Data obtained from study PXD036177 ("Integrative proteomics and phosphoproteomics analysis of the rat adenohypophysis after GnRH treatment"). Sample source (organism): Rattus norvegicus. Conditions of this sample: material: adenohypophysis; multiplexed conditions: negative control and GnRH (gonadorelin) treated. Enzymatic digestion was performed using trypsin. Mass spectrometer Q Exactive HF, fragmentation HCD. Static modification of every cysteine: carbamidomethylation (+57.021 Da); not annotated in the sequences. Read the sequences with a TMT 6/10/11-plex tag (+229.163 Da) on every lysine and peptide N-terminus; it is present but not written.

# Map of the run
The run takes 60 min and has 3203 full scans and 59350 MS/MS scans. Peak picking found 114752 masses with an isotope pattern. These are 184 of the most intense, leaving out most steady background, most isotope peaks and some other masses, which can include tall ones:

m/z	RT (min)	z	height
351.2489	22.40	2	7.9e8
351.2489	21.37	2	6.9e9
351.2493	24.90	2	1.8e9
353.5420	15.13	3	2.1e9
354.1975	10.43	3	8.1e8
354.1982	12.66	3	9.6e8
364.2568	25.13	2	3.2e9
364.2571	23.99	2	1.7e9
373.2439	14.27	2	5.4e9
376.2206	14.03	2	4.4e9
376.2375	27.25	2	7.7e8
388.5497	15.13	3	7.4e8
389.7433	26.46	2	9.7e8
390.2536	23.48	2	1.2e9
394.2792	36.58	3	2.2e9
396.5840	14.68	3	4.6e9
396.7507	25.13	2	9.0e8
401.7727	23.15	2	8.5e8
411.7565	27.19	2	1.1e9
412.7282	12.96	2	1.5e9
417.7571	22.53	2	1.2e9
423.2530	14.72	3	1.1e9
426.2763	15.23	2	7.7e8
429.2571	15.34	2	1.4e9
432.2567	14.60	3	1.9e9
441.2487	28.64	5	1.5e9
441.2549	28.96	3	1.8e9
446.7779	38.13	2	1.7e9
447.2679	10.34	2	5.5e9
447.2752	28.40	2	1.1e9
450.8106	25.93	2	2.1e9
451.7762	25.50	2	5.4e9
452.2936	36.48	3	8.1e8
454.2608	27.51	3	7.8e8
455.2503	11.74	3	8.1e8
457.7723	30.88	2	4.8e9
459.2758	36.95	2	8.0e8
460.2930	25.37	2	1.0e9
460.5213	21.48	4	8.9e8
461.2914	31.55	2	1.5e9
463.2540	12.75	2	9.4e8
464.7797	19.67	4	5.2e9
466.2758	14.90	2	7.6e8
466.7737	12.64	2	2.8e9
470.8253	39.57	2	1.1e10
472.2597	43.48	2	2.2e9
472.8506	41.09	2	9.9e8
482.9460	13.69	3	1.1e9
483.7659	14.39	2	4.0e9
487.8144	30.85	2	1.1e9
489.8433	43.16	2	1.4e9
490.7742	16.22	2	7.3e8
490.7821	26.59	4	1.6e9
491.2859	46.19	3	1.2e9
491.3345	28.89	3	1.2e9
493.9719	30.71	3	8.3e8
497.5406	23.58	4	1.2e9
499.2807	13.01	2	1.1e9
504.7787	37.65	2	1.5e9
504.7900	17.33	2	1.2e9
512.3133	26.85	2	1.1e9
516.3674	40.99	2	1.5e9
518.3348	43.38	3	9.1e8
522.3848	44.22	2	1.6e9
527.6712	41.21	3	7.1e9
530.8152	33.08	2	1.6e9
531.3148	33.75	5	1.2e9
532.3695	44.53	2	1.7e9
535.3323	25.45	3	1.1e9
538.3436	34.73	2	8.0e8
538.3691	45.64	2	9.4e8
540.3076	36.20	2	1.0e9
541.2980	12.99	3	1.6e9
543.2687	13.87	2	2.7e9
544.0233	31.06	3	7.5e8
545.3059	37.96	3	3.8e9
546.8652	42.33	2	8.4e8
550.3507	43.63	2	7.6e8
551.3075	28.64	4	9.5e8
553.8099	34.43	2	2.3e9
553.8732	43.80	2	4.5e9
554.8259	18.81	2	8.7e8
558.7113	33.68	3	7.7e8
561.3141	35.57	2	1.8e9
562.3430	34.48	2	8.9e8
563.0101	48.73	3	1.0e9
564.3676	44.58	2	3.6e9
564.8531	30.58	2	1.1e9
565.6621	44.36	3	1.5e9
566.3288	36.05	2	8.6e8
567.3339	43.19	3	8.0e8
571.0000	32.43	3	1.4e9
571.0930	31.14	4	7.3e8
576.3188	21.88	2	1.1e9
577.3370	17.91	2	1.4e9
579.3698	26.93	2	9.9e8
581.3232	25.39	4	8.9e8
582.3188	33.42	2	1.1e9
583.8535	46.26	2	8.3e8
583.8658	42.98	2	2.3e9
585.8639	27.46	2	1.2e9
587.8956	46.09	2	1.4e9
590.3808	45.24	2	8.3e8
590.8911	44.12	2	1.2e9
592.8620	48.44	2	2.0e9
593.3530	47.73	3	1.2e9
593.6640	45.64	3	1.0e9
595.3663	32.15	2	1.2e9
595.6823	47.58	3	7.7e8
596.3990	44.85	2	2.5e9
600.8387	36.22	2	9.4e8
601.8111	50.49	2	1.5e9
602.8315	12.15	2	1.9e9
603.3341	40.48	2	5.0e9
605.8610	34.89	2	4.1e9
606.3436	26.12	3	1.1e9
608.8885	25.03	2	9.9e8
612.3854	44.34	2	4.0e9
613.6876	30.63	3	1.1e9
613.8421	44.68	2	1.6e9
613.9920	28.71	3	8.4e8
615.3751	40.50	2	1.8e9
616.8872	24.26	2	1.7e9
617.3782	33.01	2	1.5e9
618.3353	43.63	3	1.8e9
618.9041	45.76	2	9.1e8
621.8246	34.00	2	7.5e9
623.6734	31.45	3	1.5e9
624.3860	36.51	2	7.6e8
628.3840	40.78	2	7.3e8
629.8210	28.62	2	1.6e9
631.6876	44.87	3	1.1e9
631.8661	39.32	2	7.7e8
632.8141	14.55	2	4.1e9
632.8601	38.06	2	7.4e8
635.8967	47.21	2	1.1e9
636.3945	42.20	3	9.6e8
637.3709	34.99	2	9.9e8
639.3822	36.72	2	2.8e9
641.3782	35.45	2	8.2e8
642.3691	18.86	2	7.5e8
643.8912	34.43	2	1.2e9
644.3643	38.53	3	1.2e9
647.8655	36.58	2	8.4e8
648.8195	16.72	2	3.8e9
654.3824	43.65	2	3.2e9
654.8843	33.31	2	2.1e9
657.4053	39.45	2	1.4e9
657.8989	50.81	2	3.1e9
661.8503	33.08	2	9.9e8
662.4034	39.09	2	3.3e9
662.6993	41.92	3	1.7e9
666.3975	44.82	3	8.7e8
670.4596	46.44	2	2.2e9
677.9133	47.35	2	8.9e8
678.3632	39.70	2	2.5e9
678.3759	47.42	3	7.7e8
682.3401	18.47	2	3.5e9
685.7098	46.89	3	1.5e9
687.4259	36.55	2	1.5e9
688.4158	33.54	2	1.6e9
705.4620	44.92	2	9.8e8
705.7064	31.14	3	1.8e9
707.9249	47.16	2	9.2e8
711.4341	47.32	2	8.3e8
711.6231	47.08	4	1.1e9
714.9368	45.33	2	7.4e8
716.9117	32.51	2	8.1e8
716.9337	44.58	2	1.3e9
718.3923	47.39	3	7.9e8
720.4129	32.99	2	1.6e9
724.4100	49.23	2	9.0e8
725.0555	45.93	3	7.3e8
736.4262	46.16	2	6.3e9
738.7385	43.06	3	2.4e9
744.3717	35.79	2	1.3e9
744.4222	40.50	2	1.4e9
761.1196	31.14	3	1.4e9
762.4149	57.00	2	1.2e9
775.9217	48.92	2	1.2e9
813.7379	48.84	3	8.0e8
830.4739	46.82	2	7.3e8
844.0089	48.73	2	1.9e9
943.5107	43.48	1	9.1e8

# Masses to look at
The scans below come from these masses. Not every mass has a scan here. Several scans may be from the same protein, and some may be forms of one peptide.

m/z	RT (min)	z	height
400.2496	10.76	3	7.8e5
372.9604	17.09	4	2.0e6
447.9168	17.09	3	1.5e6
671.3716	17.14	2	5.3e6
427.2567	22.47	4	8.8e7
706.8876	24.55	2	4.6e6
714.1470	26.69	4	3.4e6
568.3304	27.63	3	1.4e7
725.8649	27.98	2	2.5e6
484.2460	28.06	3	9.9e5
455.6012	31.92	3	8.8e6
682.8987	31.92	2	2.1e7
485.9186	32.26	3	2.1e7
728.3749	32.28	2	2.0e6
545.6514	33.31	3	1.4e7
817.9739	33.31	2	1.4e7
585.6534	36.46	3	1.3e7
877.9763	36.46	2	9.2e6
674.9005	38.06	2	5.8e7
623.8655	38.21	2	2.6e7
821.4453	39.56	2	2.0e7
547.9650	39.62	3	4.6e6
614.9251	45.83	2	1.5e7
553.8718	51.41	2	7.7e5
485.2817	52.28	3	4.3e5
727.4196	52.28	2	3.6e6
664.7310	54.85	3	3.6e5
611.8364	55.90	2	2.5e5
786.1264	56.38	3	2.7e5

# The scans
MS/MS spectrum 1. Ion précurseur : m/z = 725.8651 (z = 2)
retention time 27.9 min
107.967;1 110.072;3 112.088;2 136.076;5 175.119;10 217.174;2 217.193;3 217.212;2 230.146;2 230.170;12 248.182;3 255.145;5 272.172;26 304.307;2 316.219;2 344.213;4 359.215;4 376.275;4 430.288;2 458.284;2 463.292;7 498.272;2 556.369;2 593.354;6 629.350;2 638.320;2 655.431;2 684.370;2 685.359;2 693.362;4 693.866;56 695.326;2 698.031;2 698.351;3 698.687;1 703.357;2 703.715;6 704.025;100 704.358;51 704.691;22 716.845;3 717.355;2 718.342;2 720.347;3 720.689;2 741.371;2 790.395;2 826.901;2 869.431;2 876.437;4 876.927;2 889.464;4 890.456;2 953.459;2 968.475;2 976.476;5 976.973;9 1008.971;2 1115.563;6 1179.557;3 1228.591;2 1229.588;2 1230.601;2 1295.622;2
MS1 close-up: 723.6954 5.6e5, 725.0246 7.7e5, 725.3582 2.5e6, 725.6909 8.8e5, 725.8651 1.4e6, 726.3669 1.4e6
First choice: NFM[+15.9949]ESVPEPR
Estimated confidence: 99%
Protein: Protein 4.1 (Epb41, A6ISR5)
Peak labels:
112.088 imm(R-NH3)
175.119 y(1)+
230.170 whole tag
255.145 y(2)-NH3+
272.172 y(2)+
316.219 a(1)+
344.213 b(1)+
463.292 a(2)+
498.272 y(4)+
638.320 b(3)+
684.370 y(6)+
693.866 prec-CH4SO++
703.357 b(4)-CH4SO+
717.355 prec-NH3++
790.395 b(5)-CH4SO+
889.464 b(6)-CH4SO+
953.459 b(6)+
1115.563 b(8)-CH4SO+
1179.557 b(8)+

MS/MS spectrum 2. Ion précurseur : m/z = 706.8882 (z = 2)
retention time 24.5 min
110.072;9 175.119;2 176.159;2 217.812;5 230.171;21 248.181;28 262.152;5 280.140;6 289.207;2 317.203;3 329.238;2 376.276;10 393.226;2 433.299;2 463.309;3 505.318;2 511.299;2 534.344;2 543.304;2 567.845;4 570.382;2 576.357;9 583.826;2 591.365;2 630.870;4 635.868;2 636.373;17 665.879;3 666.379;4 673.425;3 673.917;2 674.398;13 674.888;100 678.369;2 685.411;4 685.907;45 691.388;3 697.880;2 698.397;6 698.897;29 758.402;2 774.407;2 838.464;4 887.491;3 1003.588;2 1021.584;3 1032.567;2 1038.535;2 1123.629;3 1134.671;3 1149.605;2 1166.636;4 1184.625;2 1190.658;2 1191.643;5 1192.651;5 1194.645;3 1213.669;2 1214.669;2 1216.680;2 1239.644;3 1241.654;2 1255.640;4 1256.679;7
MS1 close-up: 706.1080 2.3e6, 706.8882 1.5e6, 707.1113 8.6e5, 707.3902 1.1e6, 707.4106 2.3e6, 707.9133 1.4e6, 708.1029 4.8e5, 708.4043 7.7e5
First choice: SMM[+15.9949]NLQSK
Estimated confidence: 55%
Other candidates: SM[+15.9949]MNLQSK [35%]
The peaks do not settle the modification site.
Protein: DNA topoisomerase 1 (Top1, Q9WUL0)
Peak labels under the best match:
230.171 whole tag
289.207 a(1)+
317.203 b(1)+
376.276 y(1)+
463.309 y(2)+
591.365 y(3)+
674.888 prec-CH4SO++
697.880 prec-H2O++
758.402 b(5)-CH4SO+
1032.567 y(7)-CH4SO+

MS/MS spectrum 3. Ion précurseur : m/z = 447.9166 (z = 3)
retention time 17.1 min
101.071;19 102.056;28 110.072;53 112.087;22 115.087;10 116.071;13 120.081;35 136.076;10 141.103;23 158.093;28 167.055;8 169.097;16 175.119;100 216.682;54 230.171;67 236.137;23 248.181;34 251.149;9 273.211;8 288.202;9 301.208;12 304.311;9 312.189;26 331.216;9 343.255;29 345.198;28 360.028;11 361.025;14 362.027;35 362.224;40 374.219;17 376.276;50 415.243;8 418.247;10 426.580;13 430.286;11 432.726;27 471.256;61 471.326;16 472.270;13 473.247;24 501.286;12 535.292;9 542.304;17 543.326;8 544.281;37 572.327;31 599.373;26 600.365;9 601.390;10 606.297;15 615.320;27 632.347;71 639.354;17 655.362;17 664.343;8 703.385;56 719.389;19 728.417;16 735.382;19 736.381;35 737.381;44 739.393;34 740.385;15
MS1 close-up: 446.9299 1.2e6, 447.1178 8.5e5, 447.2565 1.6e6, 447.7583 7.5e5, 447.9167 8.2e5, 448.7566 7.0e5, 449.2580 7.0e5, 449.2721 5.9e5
First choice: STVDAPAPAAGR
Estimated confidence: 99%
Protein: T-complex protein 1 subunit eta (Cct7, A0A8I6AR12)
Peak labels:
112.087 imm(R-NH3)
158.093 y(1)-NH3+
175.119 y(1)+
230.171 whole tag
236.137 y(5)++
374.219 y(4)+
418.247 b(2)+
542.304 y(6)+
632.347 b(4)+
639.354 y(7)+
703.385 b(5)+

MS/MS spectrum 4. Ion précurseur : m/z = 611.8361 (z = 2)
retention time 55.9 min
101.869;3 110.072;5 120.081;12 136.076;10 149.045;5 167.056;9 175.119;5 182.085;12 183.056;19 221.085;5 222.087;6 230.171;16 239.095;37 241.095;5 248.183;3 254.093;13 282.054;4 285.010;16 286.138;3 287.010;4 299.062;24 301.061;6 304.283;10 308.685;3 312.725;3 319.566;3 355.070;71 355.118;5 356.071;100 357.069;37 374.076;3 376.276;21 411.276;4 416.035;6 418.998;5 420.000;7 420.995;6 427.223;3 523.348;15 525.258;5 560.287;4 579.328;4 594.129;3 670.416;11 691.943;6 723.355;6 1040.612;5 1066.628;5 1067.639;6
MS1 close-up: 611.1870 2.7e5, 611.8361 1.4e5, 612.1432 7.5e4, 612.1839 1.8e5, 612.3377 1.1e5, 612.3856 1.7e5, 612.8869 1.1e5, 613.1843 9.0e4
First choice: no peptide assigned

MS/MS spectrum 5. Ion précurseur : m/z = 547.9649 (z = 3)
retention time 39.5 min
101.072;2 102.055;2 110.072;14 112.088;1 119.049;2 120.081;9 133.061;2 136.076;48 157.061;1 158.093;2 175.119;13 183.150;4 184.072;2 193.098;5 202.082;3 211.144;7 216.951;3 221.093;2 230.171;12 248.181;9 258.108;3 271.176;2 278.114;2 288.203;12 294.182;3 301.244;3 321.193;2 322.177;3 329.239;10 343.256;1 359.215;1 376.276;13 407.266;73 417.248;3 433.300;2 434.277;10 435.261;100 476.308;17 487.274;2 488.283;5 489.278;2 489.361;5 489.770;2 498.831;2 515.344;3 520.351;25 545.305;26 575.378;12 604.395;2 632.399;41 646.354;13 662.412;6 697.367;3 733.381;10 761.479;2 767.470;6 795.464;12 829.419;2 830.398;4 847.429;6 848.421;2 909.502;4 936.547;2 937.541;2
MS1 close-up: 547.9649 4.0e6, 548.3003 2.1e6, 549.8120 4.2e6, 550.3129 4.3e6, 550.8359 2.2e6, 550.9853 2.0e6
First choice: VFVGYNSTGAELR
Estimated confidence: 99%
Protein: Synaptotagmin-1 (Syt1, P21707)
Peak labels:
102.055 imm(E)
112.088 imm(R-NH3)
120.081 imm(F)
136.076 imm(Y)
158.093 y(1)-NH3+
175.119 y(1)+
184.072 internal NS-H2O
193.098 internal GY-CO
202.082 internal NS
221.093 internal GY
230.171 whole tag
258.108 internal GAE
271.176 y(2)-NH3+
278.114 internal YN
288.203 y(2)+
301.244 a(1)+
329.239 b(1)+
417.248 y(3)+
476.308 b(2)+
488.283 y(4)+
545.305 y(5)+
575.378 b(3)+
632.399 b(4)+
646.354 y(6)+
733.381 y(7)+
767.470 a(5)+
795.464 b(5)+
829.419 y(8)-H2O+
830.398 y(8)-NH3+
847.429 y(8)+
909.502 b(6)+

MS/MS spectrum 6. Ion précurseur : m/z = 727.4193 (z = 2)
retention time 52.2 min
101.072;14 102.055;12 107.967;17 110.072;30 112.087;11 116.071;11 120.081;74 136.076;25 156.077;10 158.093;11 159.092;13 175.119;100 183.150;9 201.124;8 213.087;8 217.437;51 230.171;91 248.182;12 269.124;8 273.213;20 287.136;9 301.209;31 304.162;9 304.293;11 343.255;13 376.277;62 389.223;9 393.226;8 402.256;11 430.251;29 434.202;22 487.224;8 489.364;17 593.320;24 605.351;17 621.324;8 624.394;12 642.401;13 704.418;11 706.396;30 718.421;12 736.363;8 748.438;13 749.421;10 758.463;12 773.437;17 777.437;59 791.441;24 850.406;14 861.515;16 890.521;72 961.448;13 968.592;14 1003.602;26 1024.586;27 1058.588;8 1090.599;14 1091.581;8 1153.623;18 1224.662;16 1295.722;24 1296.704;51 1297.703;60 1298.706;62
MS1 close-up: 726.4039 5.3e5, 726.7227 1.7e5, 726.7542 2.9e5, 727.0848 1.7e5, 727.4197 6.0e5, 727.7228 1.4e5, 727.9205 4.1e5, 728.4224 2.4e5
First choice: AEYLALIFER
Estimated confidence: 99%
Protein: Sulfhydryl oxidase 1 (Qsox1, Q6IUU3)
Peak labels:
102.055 imm(E)
112.087 imm(R-NH3)
120.081 imm(F)
136.076 imm(Y)
158.093 y(1)-NH3+
175.119 y(1)+
230.171 whole tag
273.213 a(1)+
287.136 y(2)-NH3+
301.209 b(1)+
304.162 y(2)+
402.256 a(2)+
430.251 b(2)+
434.202 y(3)-NH3+
593.320 b(3)+
706.396 b(4)+
748.438 y(6)+
777.437 b(5)+
861.515 y(7)+
890.521 b(6)+
1003.602 b(7)+
1024.586 y(8)+
1153.623 y(9)+
Further peaks fit a co-eluting peptide: VFEVSLADLQNDEVAFR/3 at m/z 727.72, with y(3)+ 393.226, b(3)+ 605.351, b(4)+ 704.418, y(6)+ 736.363, y(7)+ 850.406, b(8)+ 1090.599

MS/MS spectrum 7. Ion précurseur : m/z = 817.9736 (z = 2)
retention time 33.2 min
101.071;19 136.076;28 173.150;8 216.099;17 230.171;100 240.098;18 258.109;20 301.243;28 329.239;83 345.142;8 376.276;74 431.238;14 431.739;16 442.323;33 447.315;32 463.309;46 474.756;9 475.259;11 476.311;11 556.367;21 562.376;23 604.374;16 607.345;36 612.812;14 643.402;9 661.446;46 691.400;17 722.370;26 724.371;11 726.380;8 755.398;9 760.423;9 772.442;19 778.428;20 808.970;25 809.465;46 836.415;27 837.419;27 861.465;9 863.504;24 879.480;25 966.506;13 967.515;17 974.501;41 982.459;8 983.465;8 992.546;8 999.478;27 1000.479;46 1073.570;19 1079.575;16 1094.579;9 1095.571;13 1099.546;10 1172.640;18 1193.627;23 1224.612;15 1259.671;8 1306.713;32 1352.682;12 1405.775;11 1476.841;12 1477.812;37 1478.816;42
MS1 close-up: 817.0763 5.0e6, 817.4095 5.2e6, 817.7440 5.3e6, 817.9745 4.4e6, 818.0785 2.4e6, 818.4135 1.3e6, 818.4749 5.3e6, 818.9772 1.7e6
First choice: VLNSESDVVSK
Estimated confidence: 99%
Protein: Sulfhydryl oxidase 1 (Qsox1, Q6IUU3)
Peak labels:
230.171 whole tag
301.243 a(1)+
329.239 b(1)+
376.276 y(1)+
442.323 b(2)+
463.309 y(2)+
556.367 b(3)+
562.376 y(3)+
643.402 b(4)+
661.446 y(4)+
772.442 b(5)+
808.970 prec-H2O++
809.465 prec-NH3++
863.504 y(6)+
974.501 b(7)+
992.546 y(7)+
1073.570 b(8)+
1079.575 y(8)+
1172.640 b(9)+
1193.627 y(9)+
1259.671 b(10)+
1306.713 y(10)+
Further peaks fit a co-eluting peptide: VFQSSTSQEQVYNDCAK/3 at m/z 817.08, with y(2)+ 447.315, b(2)+ 476.311, y(3)+ 607.345, b(4)+ 691.400, y(4)+ 722.370, b(5)+ 778.428, y(5)+ 836.415, b(6)+ 879.480, b(7)+ 966.506, y(6)+ 999.478

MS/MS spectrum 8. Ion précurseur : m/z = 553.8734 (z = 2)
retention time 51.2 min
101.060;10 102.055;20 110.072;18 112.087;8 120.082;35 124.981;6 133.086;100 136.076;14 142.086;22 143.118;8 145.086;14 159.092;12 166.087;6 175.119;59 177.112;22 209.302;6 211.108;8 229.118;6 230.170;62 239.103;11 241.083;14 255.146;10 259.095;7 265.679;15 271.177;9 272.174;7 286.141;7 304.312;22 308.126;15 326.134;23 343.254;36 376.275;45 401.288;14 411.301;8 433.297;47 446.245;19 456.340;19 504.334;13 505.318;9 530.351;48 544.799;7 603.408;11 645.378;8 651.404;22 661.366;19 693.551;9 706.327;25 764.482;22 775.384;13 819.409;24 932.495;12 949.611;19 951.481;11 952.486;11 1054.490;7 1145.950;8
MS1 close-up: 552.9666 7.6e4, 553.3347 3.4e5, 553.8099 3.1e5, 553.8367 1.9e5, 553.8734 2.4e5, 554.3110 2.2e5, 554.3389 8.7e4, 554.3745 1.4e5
First choice: no reliable match

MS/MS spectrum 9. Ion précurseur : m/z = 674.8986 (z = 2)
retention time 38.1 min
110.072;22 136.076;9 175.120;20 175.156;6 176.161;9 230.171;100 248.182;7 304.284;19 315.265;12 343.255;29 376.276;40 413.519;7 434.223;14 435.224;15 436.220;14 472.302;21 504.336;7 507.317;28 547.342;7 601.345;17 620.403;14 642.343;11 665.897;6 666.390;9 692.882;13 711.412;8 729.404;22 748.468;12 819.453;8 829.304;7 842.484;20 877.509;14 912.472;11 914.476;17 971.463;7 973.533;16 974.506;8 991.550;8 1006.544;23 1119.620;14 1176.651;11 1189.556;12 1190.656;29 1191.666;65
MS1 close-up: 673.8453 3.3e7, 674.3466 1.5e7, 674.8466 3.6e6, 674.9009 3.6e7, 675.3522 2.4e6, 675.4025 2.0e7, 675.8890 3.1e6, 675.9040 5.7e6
First choice: LEEQLMK
Estimated confidence: 99%
Protein: DNA topoisomerase 1 (Top1, Q9WUL0)
Peak labels:
230.171 whole tag
315.265 a(1)+
343.255 b(1)+
376.276 y(1)+
472.302 b(2)+
507.317 y(2)+
601.345 b(3)+
620.403 y(3)+
665.897 prec-H2O++
666.390 prec-NH3++
729.404 b(4)+
748.468 y(4)+
842.484 b(5)+
877.509 y(5)+
973.533 b(6)+
1006.544 y(6)+

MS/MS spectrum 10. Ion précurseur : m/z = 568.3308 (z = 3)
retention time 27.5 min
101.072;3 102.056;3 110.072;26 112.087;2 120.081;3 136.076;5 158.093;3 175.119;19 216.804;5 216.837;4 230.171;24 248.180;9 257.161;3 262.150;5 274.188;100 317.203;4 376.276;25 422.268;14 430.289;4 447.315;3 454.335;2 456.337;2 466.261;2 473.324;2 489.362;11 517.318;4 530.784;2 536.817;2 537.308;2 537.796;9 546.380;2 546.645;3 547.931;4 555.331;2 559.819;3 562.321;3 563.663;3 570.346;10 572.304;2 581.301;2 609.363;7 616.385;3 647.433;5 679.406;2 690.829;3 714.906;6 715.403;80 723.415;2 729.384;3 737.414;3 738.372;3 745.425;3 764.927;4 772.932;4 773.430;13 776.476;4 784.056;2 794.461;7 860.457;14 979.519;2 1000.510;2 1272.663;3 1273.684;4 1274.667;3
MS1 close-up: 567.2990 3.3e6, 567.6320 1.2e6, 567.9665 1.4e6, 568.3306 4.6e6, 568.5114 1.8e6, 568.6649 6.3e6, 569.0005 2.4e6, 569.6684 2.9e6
First choice: SISVEDKPDVR
Estimated confidence: 99%
Protein: Stonin-2 (Ston2, D4AB66)
Peak labels:
102.056 imm(E)
112.087 imm(R-NH3)
158.093 y(1)-NH3+
175.119 y(1)+
230.171 whole tag
257.161 y(2)-NH3+
274.188 y(2)+
317.203 b(1)+
422.268 y(5)++
430.289 b(2)+
517.318 b(3)+
562.321 prec-H2O+++
570.346 internal DKP
609.363 b(7)++
616.385 b(4)+
715.403 b(9)++
745.425 b(5)+
764.927 b(10)++
860.457 b(6)+
1273.684 y(9)+

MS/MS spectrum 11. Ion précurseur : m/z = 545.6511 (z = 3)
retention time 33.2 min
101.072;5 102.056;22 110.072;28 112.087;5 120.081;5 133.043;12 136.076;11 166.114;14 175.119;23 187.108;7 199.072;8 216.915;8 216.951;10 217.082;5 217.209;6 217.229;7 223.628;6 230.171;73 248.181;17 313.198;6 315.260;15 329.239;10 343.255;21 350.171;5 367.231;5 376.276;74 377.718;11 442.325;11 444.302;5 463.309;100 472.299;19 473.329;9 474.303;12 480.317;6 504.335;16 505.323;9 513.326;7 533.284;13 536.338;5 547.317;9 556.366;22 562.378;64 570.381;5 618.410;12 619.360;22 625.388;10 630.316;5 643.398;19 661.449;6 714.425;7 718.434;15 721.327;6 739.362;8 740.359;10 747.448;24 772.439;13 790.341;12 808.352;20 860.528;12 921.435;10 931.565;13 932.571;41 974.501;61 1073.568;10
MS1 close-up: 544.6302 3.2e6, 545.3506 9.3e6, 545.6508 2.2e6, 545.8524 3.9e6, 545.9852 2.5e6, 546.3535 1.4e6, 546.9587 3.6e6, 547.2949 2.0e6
Same neutral mass as scan 7, in a different charge state and at about the same time. Recurring here: scan 7's b(4)+, b(5)+, b(7)+, b(8)+, y(1)+, y(2)+, y(3)+ and y(4)+.
First choice: VLNSESDVVSK
Estimated confidence: 99%
Protein: Sulfhydryl oxidase 1 (Qsox1, Q6IUU3)
Peak labels:
102.056 imm(E)
230.171 whole tag
329.239 b(1)+
376.276 y(1)+
442.325 b(2)+
463.309 y(2)+
556.366 b(3)+
562.378 y(3)+
625.388 b(4)-H2O+
643.398 b(4)+
661.449 y(4)+
772.439 b(5)+
974.501 b(7)+
1073.568 b(8)+

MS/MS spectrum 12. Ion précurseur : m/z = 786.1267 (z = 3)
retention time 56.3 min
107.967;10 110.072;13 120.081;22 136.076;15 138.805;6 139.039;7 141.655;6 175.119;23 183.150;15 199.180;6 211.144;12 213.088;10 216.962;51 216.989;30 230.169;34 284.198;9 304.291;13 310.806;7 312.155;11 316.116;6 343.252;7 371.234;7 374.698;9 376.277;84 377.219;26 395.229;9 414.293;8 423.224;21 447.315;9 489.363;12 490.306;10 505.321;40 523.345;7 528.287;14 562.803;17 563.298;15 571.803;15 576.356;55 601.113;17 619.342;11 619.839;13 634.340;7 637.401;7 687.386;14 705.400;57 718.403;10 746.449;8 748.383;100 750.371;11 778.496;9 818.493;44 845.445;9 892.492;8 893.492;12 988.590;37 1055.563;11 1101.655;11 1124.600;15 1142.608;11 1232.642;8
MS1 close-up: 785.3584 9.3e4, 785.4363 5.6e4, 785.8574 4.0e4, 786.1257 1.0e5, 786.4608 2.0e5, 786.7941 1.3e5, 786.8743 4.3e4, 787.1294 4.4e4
First choice: PSGYNPPISILGILEAEK
Estimated confidence: 99%
Protein: Integrin subunit alpha 6 (Itga6, A0ABK0LL92)
Peak labels:
136.076 imm(Y)
183.150 internal PI-CO
211.144 internal PI
230.169 whole tag
284.198 internal ILG
376.277 y(1)+
395.229 internal PPIS
505.321 y(2)+
576.356 y(3)+
634.340 b(4)+
687.386 y(4)-H2O+
705.400 y(4)+
748.383 b(5)+
818.493 y(5)+
845.445 b(6)+
988.590 y(7)+
1055.563 b(8)+
1124.600 b(9)-H2O+
1142.608 b(9)+

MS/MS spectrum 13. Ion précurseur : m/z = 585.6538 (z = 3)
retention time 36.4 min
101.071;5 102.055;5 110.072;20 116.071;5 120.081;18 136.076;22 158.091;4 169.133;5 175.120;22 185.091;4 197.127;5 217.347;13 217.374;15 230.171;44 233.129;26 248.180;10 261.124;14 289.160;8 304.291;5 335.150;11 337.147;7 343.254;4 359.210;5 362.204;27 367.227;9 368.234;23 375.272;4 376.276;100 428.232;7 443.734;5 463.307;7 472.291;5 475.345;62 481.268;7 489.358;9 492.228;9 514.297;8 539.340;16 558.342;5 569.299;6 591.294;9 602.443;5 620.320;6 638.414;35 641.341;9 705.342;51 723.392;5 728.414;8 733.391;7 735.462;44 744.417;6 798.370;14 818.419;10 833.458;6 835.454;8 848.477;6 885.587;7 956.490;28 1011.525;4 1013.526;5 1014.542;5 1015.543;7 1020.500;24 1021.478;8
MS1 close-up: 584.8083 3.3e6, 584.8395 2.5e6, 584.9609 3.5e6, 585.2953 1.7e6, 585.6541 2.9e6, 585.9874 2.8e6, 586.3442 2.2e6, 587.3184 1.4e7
First choice: M[+15.9949]DVGGLSDPYVK
Estimated confidence: 99%
Protein: Synaptotagmin-1 (Syt1, P21707) (or a close relative)
Peak labels:
136.076 imm(Y)
230.171 whole tag
233.129 internal PY-CO
261.124 internal PY
368.234 y(4)++
376.276 y(1)+
428.232 b(2)-CH4SO+
475.345 y(2)+
492.228 b(2)+
591.294 b(3)+
638.414 y(3)+
641.341 b(5)-CH4SO+
705.342 b(5)+
735.462 y(4)+
818.419 b(6)+
833.458 y(5)-NH3+
956.490 b(8)-CH4SO+
1020.500 b(8)+

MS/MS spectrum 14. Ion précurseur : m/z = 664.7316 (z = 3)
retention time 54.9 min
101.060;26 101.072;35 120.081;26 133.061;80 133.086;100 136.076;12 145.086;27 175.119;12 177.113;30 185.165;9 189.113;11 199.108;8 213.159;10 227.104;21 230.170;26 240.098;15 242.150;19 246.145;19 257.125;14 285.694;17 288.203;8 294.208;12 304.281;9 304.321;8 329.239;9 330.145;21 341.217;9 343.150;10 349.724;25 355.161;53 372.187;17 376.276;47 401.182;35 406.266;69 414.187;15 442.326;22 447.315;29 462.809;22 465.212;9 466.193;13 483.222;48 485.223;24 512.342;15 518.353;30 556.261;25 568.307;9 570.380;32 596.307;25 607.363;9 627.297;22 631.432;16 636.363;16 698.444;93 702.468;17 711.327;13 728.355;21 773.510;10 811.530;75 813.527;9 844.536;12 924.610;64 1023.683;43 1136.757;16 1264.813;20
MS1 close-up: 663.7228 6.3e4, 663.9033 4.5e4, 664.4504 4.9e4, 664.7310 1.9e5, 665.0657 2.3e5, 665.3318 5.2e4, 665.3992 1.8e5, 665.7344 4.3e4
First choice: VLQQLLVLQPEQQLN
Estimated confidence: 99%
Protein: Phosphatidate cytidylyltransferase 1 (Cds1, O35052)
Peak labels:
101.072 imm(Q)
133.061 y(1)+
230.170 whole tag
246.145 y(2)+
329.239 b(1)+
341.217 internal VLQ
355.161 internal QPE
442.326 b(2)+
483.222 internal QPEQ
570.380 b(3)+
596.307 internal PEQQL
698.444 b(4)+
711.327 y(6)-NH3+
728.355 y(6)+
811.530 b(5)+
924.610 b(6)+
1023.683 b(7)+
1136.757 b(8)+
1264.813 b(9)+

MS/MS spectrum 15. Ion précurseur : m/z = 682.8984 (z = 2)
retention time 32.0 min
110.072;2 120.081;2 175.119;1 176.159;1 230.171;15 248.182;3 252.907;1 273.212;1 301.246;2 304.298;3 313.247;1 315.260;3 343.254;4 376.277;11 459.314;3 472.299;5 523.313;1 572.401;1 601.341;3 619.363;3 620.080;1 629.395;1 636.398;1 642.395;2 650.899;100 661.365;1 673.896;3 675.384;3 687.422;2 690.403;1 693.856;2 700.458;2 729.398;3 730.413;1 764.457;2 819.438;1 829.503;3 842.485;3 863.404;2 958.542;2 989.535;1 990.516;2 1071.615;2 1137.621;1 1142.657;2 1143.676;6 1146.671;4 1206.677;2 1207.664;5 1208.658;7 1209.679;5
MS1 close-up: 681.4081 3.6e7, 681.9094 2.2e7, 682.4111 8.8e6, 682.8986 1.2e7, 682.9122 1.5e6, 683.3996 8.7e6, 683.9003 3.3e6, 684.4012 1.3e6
Relative to scan 9, the neutral mass is about 16.00 Da heavier. Recurring here: that scan's b(1)+, b(2)+, b(3)+, b(4)+, b(5)+ and y(1)+. Moved by the same mass: that scan's y(2)+ to 523.313, y(3)+ to 636.398, y(4)+ to 764.457.
First choice: LEEQLM[+15.9949]K
Estimated confidence: 99%
Protein: DNA topoisomerase 1 (Top1, Q9WUL0)
Peak labels:
230.171 whole tag
315.260 a(1)+
343.254 b(1)+
376.277 y(1)+
459.314 y(2)-CH4SO+
472.299 b(2)+
523.313 y(2)+
572.401 y(3)-CH4SO+
601.341 b(3)+
636.398 y(3)+
650.899 prec-CH4SO++
673.896 prec-H2O++
700.458 y(4)-CH4SO+
729.398 b(4)+
764.457 y(4)+
829.503 y(5)-CH4SO+
842.485 b(5)+
958.542 y(6)-CH4SO+

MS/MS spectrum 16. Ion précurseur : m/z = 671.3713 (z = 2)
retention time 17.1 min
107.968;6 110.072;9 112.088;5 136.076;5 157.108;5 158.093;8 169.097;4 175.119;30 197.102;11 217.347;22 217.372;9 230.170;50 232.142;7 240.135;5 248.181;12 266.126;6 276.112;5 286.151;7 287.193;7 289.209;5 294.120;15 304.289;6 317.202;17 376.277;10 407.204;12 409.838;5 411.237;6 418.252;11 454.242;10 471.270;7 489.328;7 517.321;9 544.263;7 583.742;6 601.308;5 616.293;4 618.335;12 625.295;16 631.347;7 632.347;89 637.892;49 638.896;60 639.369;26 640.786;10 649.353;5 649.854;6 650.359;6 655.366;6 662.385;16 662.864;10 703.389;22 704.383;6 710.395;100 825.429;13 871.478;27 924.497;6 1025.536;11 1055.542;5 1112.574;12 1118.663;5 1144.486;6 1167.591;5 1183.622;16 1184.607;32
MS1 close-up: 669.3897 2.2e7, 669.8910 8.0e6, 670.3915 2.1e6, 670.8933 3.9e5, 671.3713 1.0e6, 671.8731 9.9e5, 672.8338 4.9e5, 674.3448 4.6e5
The same neutral mass as scan 3, at another charge and at about the same time. Shared peaks include that scan's b(2)+, b(4)+, b(5)+, y(1)+ and y(7)+.
First choice: STVDAPAPAAGR
Estimated confidence: 99%
Protein: T-complex protein 1 subunit eta (Cct7, A0A8I6AR12)
Peak labels:
112.088 imm(R-NH3)
157.108 y(1)-H2O+
158.093 y(1)-NH3+
169.097 internal AP
175.119 y(1)+
230.170 whole tag
232.142 y(2)+
240.135 internal APA
286.151 y(3)-NH3+
289.209 a(1)+
317.202 b(1)+
418.252 b(2)+
454.242 y(5)-NH3+
471.270 y(5)+
489.328 a(3)+
517.321 b(3)+
632.347 b(4)+
639.369 y(7)+
662.864 prec-NH3++
703.389 b(5)+
710.395 y(8)+
825.429 y(9)+
871.478 b(7)+
924.497 y(10)+
1025.536 y(11)+

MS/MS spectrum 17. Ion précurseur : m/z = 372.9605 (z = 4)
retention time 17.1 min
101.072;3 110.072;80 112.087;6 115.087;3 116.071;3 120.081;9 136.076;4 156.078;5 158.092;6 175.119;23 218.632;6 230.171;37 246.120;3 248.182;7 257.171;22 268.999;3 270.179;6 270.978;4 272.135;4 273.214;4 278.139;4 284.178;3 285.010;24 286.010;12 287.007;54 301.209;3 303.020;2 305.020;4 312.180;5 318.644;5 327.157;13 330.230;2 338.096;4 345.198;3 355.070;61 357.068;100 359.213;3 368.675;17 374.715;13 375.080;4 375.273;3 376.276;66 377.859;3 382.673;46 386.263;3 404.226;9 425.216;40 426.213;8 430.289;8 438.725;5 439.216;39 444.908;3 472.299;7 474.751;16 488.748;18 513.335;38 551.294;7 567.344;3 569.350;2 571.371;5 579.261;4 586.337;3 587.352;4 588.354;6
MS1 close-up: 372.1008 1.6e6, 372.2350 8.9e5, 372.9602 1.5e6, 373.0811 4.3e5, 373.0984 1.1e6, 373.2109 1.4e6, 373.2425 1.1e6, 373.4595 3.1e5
First choice: no peptide assigned

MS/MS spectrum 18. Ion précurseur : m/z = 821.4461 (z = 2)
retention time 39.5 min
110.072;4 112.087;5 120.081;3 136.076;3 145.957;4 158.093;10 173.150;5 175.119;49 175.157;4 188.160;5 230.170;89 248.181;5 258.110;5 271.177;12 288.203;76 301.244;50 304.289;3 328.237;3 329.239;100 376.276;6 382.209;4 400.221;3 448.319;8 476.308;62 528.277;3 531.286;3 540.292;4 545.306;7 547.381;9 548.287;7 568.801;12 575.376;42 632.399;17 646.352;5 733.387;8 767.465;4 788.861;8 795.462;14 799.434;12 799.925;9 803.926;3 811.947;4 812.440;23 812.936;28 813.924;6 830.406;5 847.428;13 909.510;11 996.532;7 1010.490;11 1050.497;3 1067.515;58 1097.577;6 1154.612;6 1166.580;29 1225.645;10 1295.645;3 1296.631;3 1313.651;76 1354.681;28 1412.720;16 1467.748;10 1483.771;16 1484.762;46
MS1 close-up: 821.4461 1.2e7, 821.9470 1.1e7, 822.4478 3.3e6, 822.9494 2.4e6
Same neutral mass as scan 5, at another charge and at about the same time. Shared peaks include scan 5's b(5)+, b(6)+, y(1)+, y(2)+, y(5)+, y(6)+, y(7)+ and y(8)+.
First choice: VFVGYNSTGAELR
Estimated confidence: 99%
Protein: Synaptotagmin-1 (Syt1, P21707)
Peak labels:
112.087 imm(R-NH3)
120.081 imm(F)
136.076 imm(Y)
158.093 y(1)-NH3+
175.119 y(1)+
230.170 whole tag
258.110 internal GAE
271.177 y(2)-NH3+
288.203 y(2)+
301.244 a(1)+
329.239 b(1)+
400.221 y(3)-NH3+
476.308 b(2)+
528.277 y(5)-NH3+
545.306 y(5)+
547.381 a(3)+
575.376 b(3)+
632.399 b(4)+
646.352 y(6)+
733.387 y(7)+
767.465 a(5)+
795.462 b(5)+
812.440 prec-H2O++
812.936 prec-NH3++
830.406 y(8)-NH3+
847.428 y(8)+
909.510 b(6)+
996.532 b(7)+
1010.490 y(9)+
1067.515 y(10)+
1097.577 b(8)+
1154.612 b(9)+
1166.580 y(11)+
1225.645 b(10)+
1295.645 y(12)-H2O+
1296.631 y(12)-NH3+
1313.651 y(12)+
1354.681 b(11)+

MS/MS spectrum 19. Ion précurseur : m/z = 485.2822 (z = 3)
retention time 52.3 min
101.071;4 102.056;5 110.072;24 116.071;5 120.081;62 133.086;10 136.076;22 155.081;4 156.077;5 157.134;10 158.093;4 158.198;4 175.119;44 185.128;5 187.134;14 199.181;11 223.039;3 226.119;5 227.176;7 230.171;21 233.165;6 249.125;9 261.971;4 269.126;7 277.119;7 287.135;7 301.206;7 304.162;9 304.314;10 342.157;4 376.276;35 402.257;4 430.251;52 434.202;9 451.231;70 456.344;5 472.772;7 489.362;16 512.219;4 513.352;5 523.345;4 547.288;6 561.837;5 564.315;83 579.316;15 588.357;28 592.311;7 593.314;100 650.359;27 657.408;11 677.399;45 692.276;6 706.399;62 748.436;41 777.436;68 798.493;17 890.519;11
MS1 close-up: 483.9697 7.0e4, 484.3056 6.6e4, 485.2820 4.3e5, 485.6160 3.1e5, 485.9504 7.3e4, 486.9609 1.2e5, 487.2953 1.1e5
Same neutral mass as scan 6, at another charge and at about the same time. Recurring here: scan 6's b(2)+, b(3)+, b(4)+, b(5)+, b(6)+, y(1)+, y(2)+ and y(6)+.
First choice: AEYLALIFER
Estimated confidence: 99%
Protein: Sulfhydryl oxidase 1 (Qsox1, Q6IUU3)
Peak labels:
102.056 imm(E)
120.081 imm(F)
136.076 imm(Y)
157.134 internal LA-CO
158.093 y(1)-NH3+
175.119 y(1)+
185.128 internal LA
199.181 internal LI-CO
226.119 y(3)++
227.176 internal LI
230.171 whole tag
249.125 internal FE-CO
277.119 internal FE
287.135 y(2)-NH3+
301.206 b(1)+
304.162 y(2)+
402.257 a(2)+
430.251 b(2)+
434.202 y(3)-NH3+
451.231 y(3)+
547.288 y(4)-NH3+
564.315 y(4)+
593.314 b(3)+
677.399 y(5)+
706.399 b(4)+
748.436 y(6)+
777.436 b(5)+
890.519 b(6)+

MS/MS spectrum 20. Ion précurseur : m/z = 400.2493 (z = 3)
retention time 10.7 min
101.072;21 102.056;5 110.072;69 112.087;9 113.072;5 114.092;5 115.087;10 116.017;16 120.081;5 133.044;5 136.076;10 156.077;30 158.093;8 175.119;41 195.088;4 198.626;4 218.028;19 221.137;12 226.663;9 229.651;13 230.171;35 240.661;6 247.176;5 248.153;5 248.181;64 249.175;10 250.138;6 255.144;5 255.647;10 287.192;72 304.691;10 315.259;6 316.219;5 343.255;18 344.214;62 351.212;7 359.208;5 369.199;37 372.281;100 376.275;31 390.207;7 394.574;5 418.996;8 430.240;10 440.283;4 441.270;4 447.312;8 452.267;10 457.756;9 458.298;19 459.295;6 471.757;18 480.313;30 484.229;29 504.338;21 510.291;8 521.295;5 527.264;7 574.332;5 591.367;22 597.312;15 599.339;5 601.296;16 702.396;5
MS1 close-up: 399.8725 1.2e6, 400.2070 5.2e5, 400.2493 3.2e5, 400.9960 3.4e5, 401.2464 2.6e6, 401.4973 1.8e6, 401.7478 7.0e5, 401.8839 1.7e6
First choice: IHQSGAK
Estimated confidence: 99%
Protein: T-complex protein 1 subunit eta (Cct7, A0A8I6AR12)
Peak labels:
101.072 imm(Q)
110.072 imm(H)
230.171 whole tag
240.661 b(2)++
304.691 b(3)++
315.259 a(1)+
343.255 b(1)+
351.212 y(5)-H2O++
376.275 y(1)+
394.574 prec-NH3+++
447.312 y(2)+
480.313 b(2)+
504.338 y(3)+
591.367 y(4)+
702.396 y(5)-NH3+

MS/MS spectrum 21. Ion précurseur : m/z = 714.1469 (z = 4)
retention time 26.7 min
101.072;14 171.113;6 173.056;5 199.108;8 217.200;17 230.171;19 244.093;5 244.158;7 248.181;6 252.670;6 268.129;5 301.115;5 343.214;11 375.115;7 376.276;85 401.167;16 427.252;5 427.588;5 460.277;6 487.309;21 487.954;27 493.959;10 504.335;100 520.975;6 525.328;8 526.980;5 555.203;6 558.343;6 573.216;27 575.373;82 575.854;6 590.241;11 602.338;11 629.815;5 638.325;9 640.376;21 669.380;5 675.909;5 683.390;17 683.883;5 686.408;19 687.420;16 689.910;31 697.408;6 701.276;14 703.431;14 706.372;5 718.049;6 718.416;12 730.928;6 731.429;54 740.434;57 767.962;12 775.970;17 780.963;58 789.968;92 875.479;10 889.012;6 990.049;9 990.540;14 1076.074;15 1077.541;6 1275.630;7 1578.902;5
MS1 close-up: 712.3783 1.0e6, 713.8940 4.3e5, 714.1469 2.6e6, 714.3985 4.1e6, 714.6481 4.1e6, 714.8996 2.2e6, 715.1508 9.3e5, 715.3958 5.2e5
First choice: VEKPHTEVTVPTSN[+0.9840]GDQAQK
Estimated confidence: 95%
Protein: Protein 4.1 (Epb41, A6ISR5)
Peak labels:
101.072 imm(Q)
171.113 internal PT-CO
173.056 internal N[+0.9840]G
199.108 internal PT
230.171 whole tag
244.093 internal DQ
244.158 y(2)-NH3++
252.670 y(2)++
301.115 internal GDQ
375.115 internal SN[+0.9840]GD
376.276 y(1)+
401.167 internal PTSN[+0.9840]
427.252 b(7)+++
427.588 b(7)+++ isotope
460.277 b(8)+++
487.309 y(2)-NH3+
493.959 b(9)+++
504.335 y(2)+
525.328 b(5)++
526.980 b(10)+++
558.343 y(3)-NH3+
573.216 internal PTSN[+0.9840]GD
575.373 y(3)+
575.854 b(6)++
629.815 y(10)-NH3++
638.325 y(10)++
640.376 b(7)++
686.408 y(4)-NH3+
689.910 b(8)++
703.431 y(4)+
731.429 b(9)-H2O++
740.434 b(9)++
780.963 b(10)-H2O++
789.968 b(10)++
875.479 y(6)+
889.012 b(12)++
990.049 b(14)++
1076.074 b(16)++
1077.541 y(8)+
1275.630 y(10)+

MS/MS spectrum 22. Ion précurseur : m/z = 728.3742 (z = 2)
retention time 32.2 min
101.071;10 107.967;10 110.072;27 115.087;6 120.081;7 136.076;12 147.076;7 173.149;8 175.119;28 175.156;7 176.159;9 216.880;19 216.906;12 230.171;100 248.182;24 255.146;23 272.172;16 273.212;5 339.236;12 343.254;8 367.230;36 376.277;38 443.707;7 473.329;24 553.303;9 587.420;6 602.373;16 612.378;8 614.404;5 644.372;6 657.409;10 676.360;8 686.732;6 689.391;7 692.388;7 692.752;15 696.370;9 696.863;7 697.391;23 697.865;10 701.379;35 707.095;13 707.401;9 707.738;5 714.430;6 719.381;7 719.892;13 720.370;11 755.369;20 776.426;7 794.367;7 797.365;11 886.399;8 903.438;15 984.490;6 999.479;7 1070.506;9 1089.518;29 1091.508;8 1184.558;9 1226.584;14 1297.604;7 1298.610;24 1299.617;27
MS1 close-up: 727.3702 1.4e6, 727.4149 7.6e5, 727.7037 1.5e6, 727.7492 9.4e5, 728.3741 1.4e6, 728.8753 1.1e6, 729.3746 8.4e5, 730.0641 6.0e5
First choice: HWSDMLANPR
Estimated confidence: 99%
Protein: Synaptotagmin-1 (Syt1, P21707) (or a close relative)
Peak labels:
110.072 imm(H)
175.119 y(1)+
230.171 whole tag
255.146 y(2)-NH3+
272.172 y(2)+
339.236 a(1)+
367.230 b(1)+
443.707 b(5)++
701.379 y(6)+
755.369 b(4)+
903.438 y(8)+
1089.518 y(9)+

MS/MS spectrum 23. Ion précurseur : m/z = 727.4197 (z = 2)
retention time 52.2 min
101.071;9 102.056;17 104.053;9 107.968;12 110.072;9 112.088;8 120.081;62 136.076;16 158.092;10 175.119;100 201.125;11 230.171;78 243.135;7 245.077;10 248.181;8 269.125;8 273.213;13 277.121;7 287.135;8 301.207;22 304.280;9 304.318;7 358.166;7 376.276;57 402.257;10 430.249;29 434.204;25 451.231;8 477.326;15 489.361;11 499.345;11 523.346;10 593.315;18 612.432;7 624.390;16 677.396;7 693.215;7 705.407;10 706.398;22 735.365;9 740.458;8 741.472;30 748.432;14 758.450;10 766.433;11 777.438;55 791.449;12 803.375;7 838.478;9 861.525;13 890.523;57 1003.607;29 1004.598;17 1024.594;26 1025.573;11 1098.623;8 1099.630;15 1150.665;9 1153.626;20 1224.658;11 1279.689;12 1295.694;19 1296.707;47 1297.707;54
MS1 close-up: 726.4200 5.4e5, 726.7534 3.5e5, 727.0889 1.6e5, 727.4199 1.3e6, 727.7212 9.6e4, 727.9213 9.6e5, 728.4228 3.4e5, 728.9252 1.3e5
The same neutral mass as scan 19, at another charge and at about the same time. Recurring here: scan 19's b(3)+, b(4)+, b(5)+, b(6)+, y(1)+, y(3)+, y(5)+ and y(6)+.
First choice: AEYLALIFER
Estimated confidence: 99%
Protein: Sulfhydryl oxidase 1 (Qsox1, Q6IUU3)
Peak labels:
102.056 imm(E)
112.088 imm(R-NH3)
120.081 imm(F)
136.076 imm(Y)
158.092 y(1)-NH3+
175.119 y(1)+
230.171 whole tag
273.213 a(1)+
277.121 internal FE
287.135 y(2)-NH3+
301.207 b(1)+
402.257 a(2)+
430.249 b(2)+
434.204 y(3)-NH3+
451.231 y(3)+
593.315 b(3)+
677.396 y(5)+
706.398 b(4)+
748.432 y(6)+
777.438 b(5)+
861.525 y(7)+
890.523 b(6)+
1003.607 b(7)+
1024.594 y(8)+
1150.665 b(8)+
1153.626 y(9)+
1279.689 b(9)+

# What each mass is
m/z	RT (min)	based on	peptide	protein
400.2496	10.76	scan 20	IHQSGAK	Cct7
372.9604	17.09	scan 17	unassigned	-
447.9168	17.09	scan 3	STVDAPAPAAGR	Cct7
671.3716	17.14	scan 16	STVDAPAPAAGR	Cct7
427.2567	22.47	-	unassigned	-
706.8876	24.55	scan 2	SMM[+15.9949]NLQSK (site uncertain)	Top1
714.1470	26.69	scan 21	VEKPHTEVTVPTSN[+0.9840]GDQAQK	Epb41
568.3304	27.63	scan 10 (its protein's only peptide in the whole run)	SISVEDKPDVR	Ston2 (rests on one peptide)
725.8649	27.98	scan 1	NFM[+15.9949]ESVPEPR	Epb41
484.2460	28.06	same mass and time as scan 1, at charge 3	NFM[+15.9949]ESVPEPR	Epb41
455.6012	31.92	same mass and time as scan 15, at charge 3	LEEQLM[+15.9949]K	Top1
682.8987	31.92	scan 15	LEEQLM[+15.9949]K	Top1
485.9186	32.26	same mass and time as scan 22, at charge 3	HWSDMLANPR	Syt1 (or a close relative)
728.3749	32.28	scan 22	HWSDMLANPR	Syt1 (or a close relative)
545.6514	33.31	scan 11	VLNSESDVVSK	Qsox1
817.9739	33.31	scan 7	VLNSESDVVSK	Qsox1
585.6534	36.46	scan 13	M[+15.9949]DVGGLSDPYVK	Syt1 (or a close relative)
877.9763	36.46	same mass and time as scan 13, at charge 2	M[+15.9949]DVGGLSDPYVK	Syt1 (or a close relative)
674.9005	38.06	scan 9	LEEQLMK	Top1
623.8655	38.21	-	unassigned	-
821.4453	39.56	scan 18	VFVGYNSTGAELR	Syt1
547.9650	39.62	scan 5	VFVGYNSTGAELR	Syt1
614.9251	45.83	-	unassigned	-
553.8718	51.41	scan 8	unassigned	-
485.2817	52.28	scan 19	AEYLALIFER	Qsox1
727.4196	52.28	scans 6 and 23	AEYLALIFER	Qsox1
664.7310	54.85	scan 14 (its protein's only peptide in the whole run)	VLQQLLVLQPEQQLN	Cds1 (rests on one peptide)
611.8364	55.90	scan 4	unassigned	-
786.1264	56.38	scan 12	PSGYNPPISILGILEAEK	Itga6

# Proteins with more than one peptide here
- Scans 1 and 21: 2 peptides of Protein 4.1 (Epb41, A6ISR5). These scans cover residues 627-646 and 702-711 of its 1028 residues.
- Scans 2, 9 and 15: 2 peptides of DNA topoisomerase 1 (Top1, Q9WUL0). These scans cover residues 645-652 and 696-702 of its 767 residues.
- Scans 3, 16 and 20: 2 peptides of T-complex protein 1 subunit eta (Cct7, A0A8I6AR12). These scans cover residues 281-287 and 525-536 of its 544 residues.
- Scans 5, 13, 18 and 22: 3 peptides of Synaptotagmin-1 (Syt1, P21707). These scans cover residues 302-313 and 376-398 of its 421 residues. 2 of the peptides could also come from a close relative.
- Scans 6, 7, 11, 19 and 23: 2 peptides of Sulfhydryl oxidase 1 (Qsox1, Q6IUU3). These scans cover residues 188-197 and 221-231 of its 750 residues.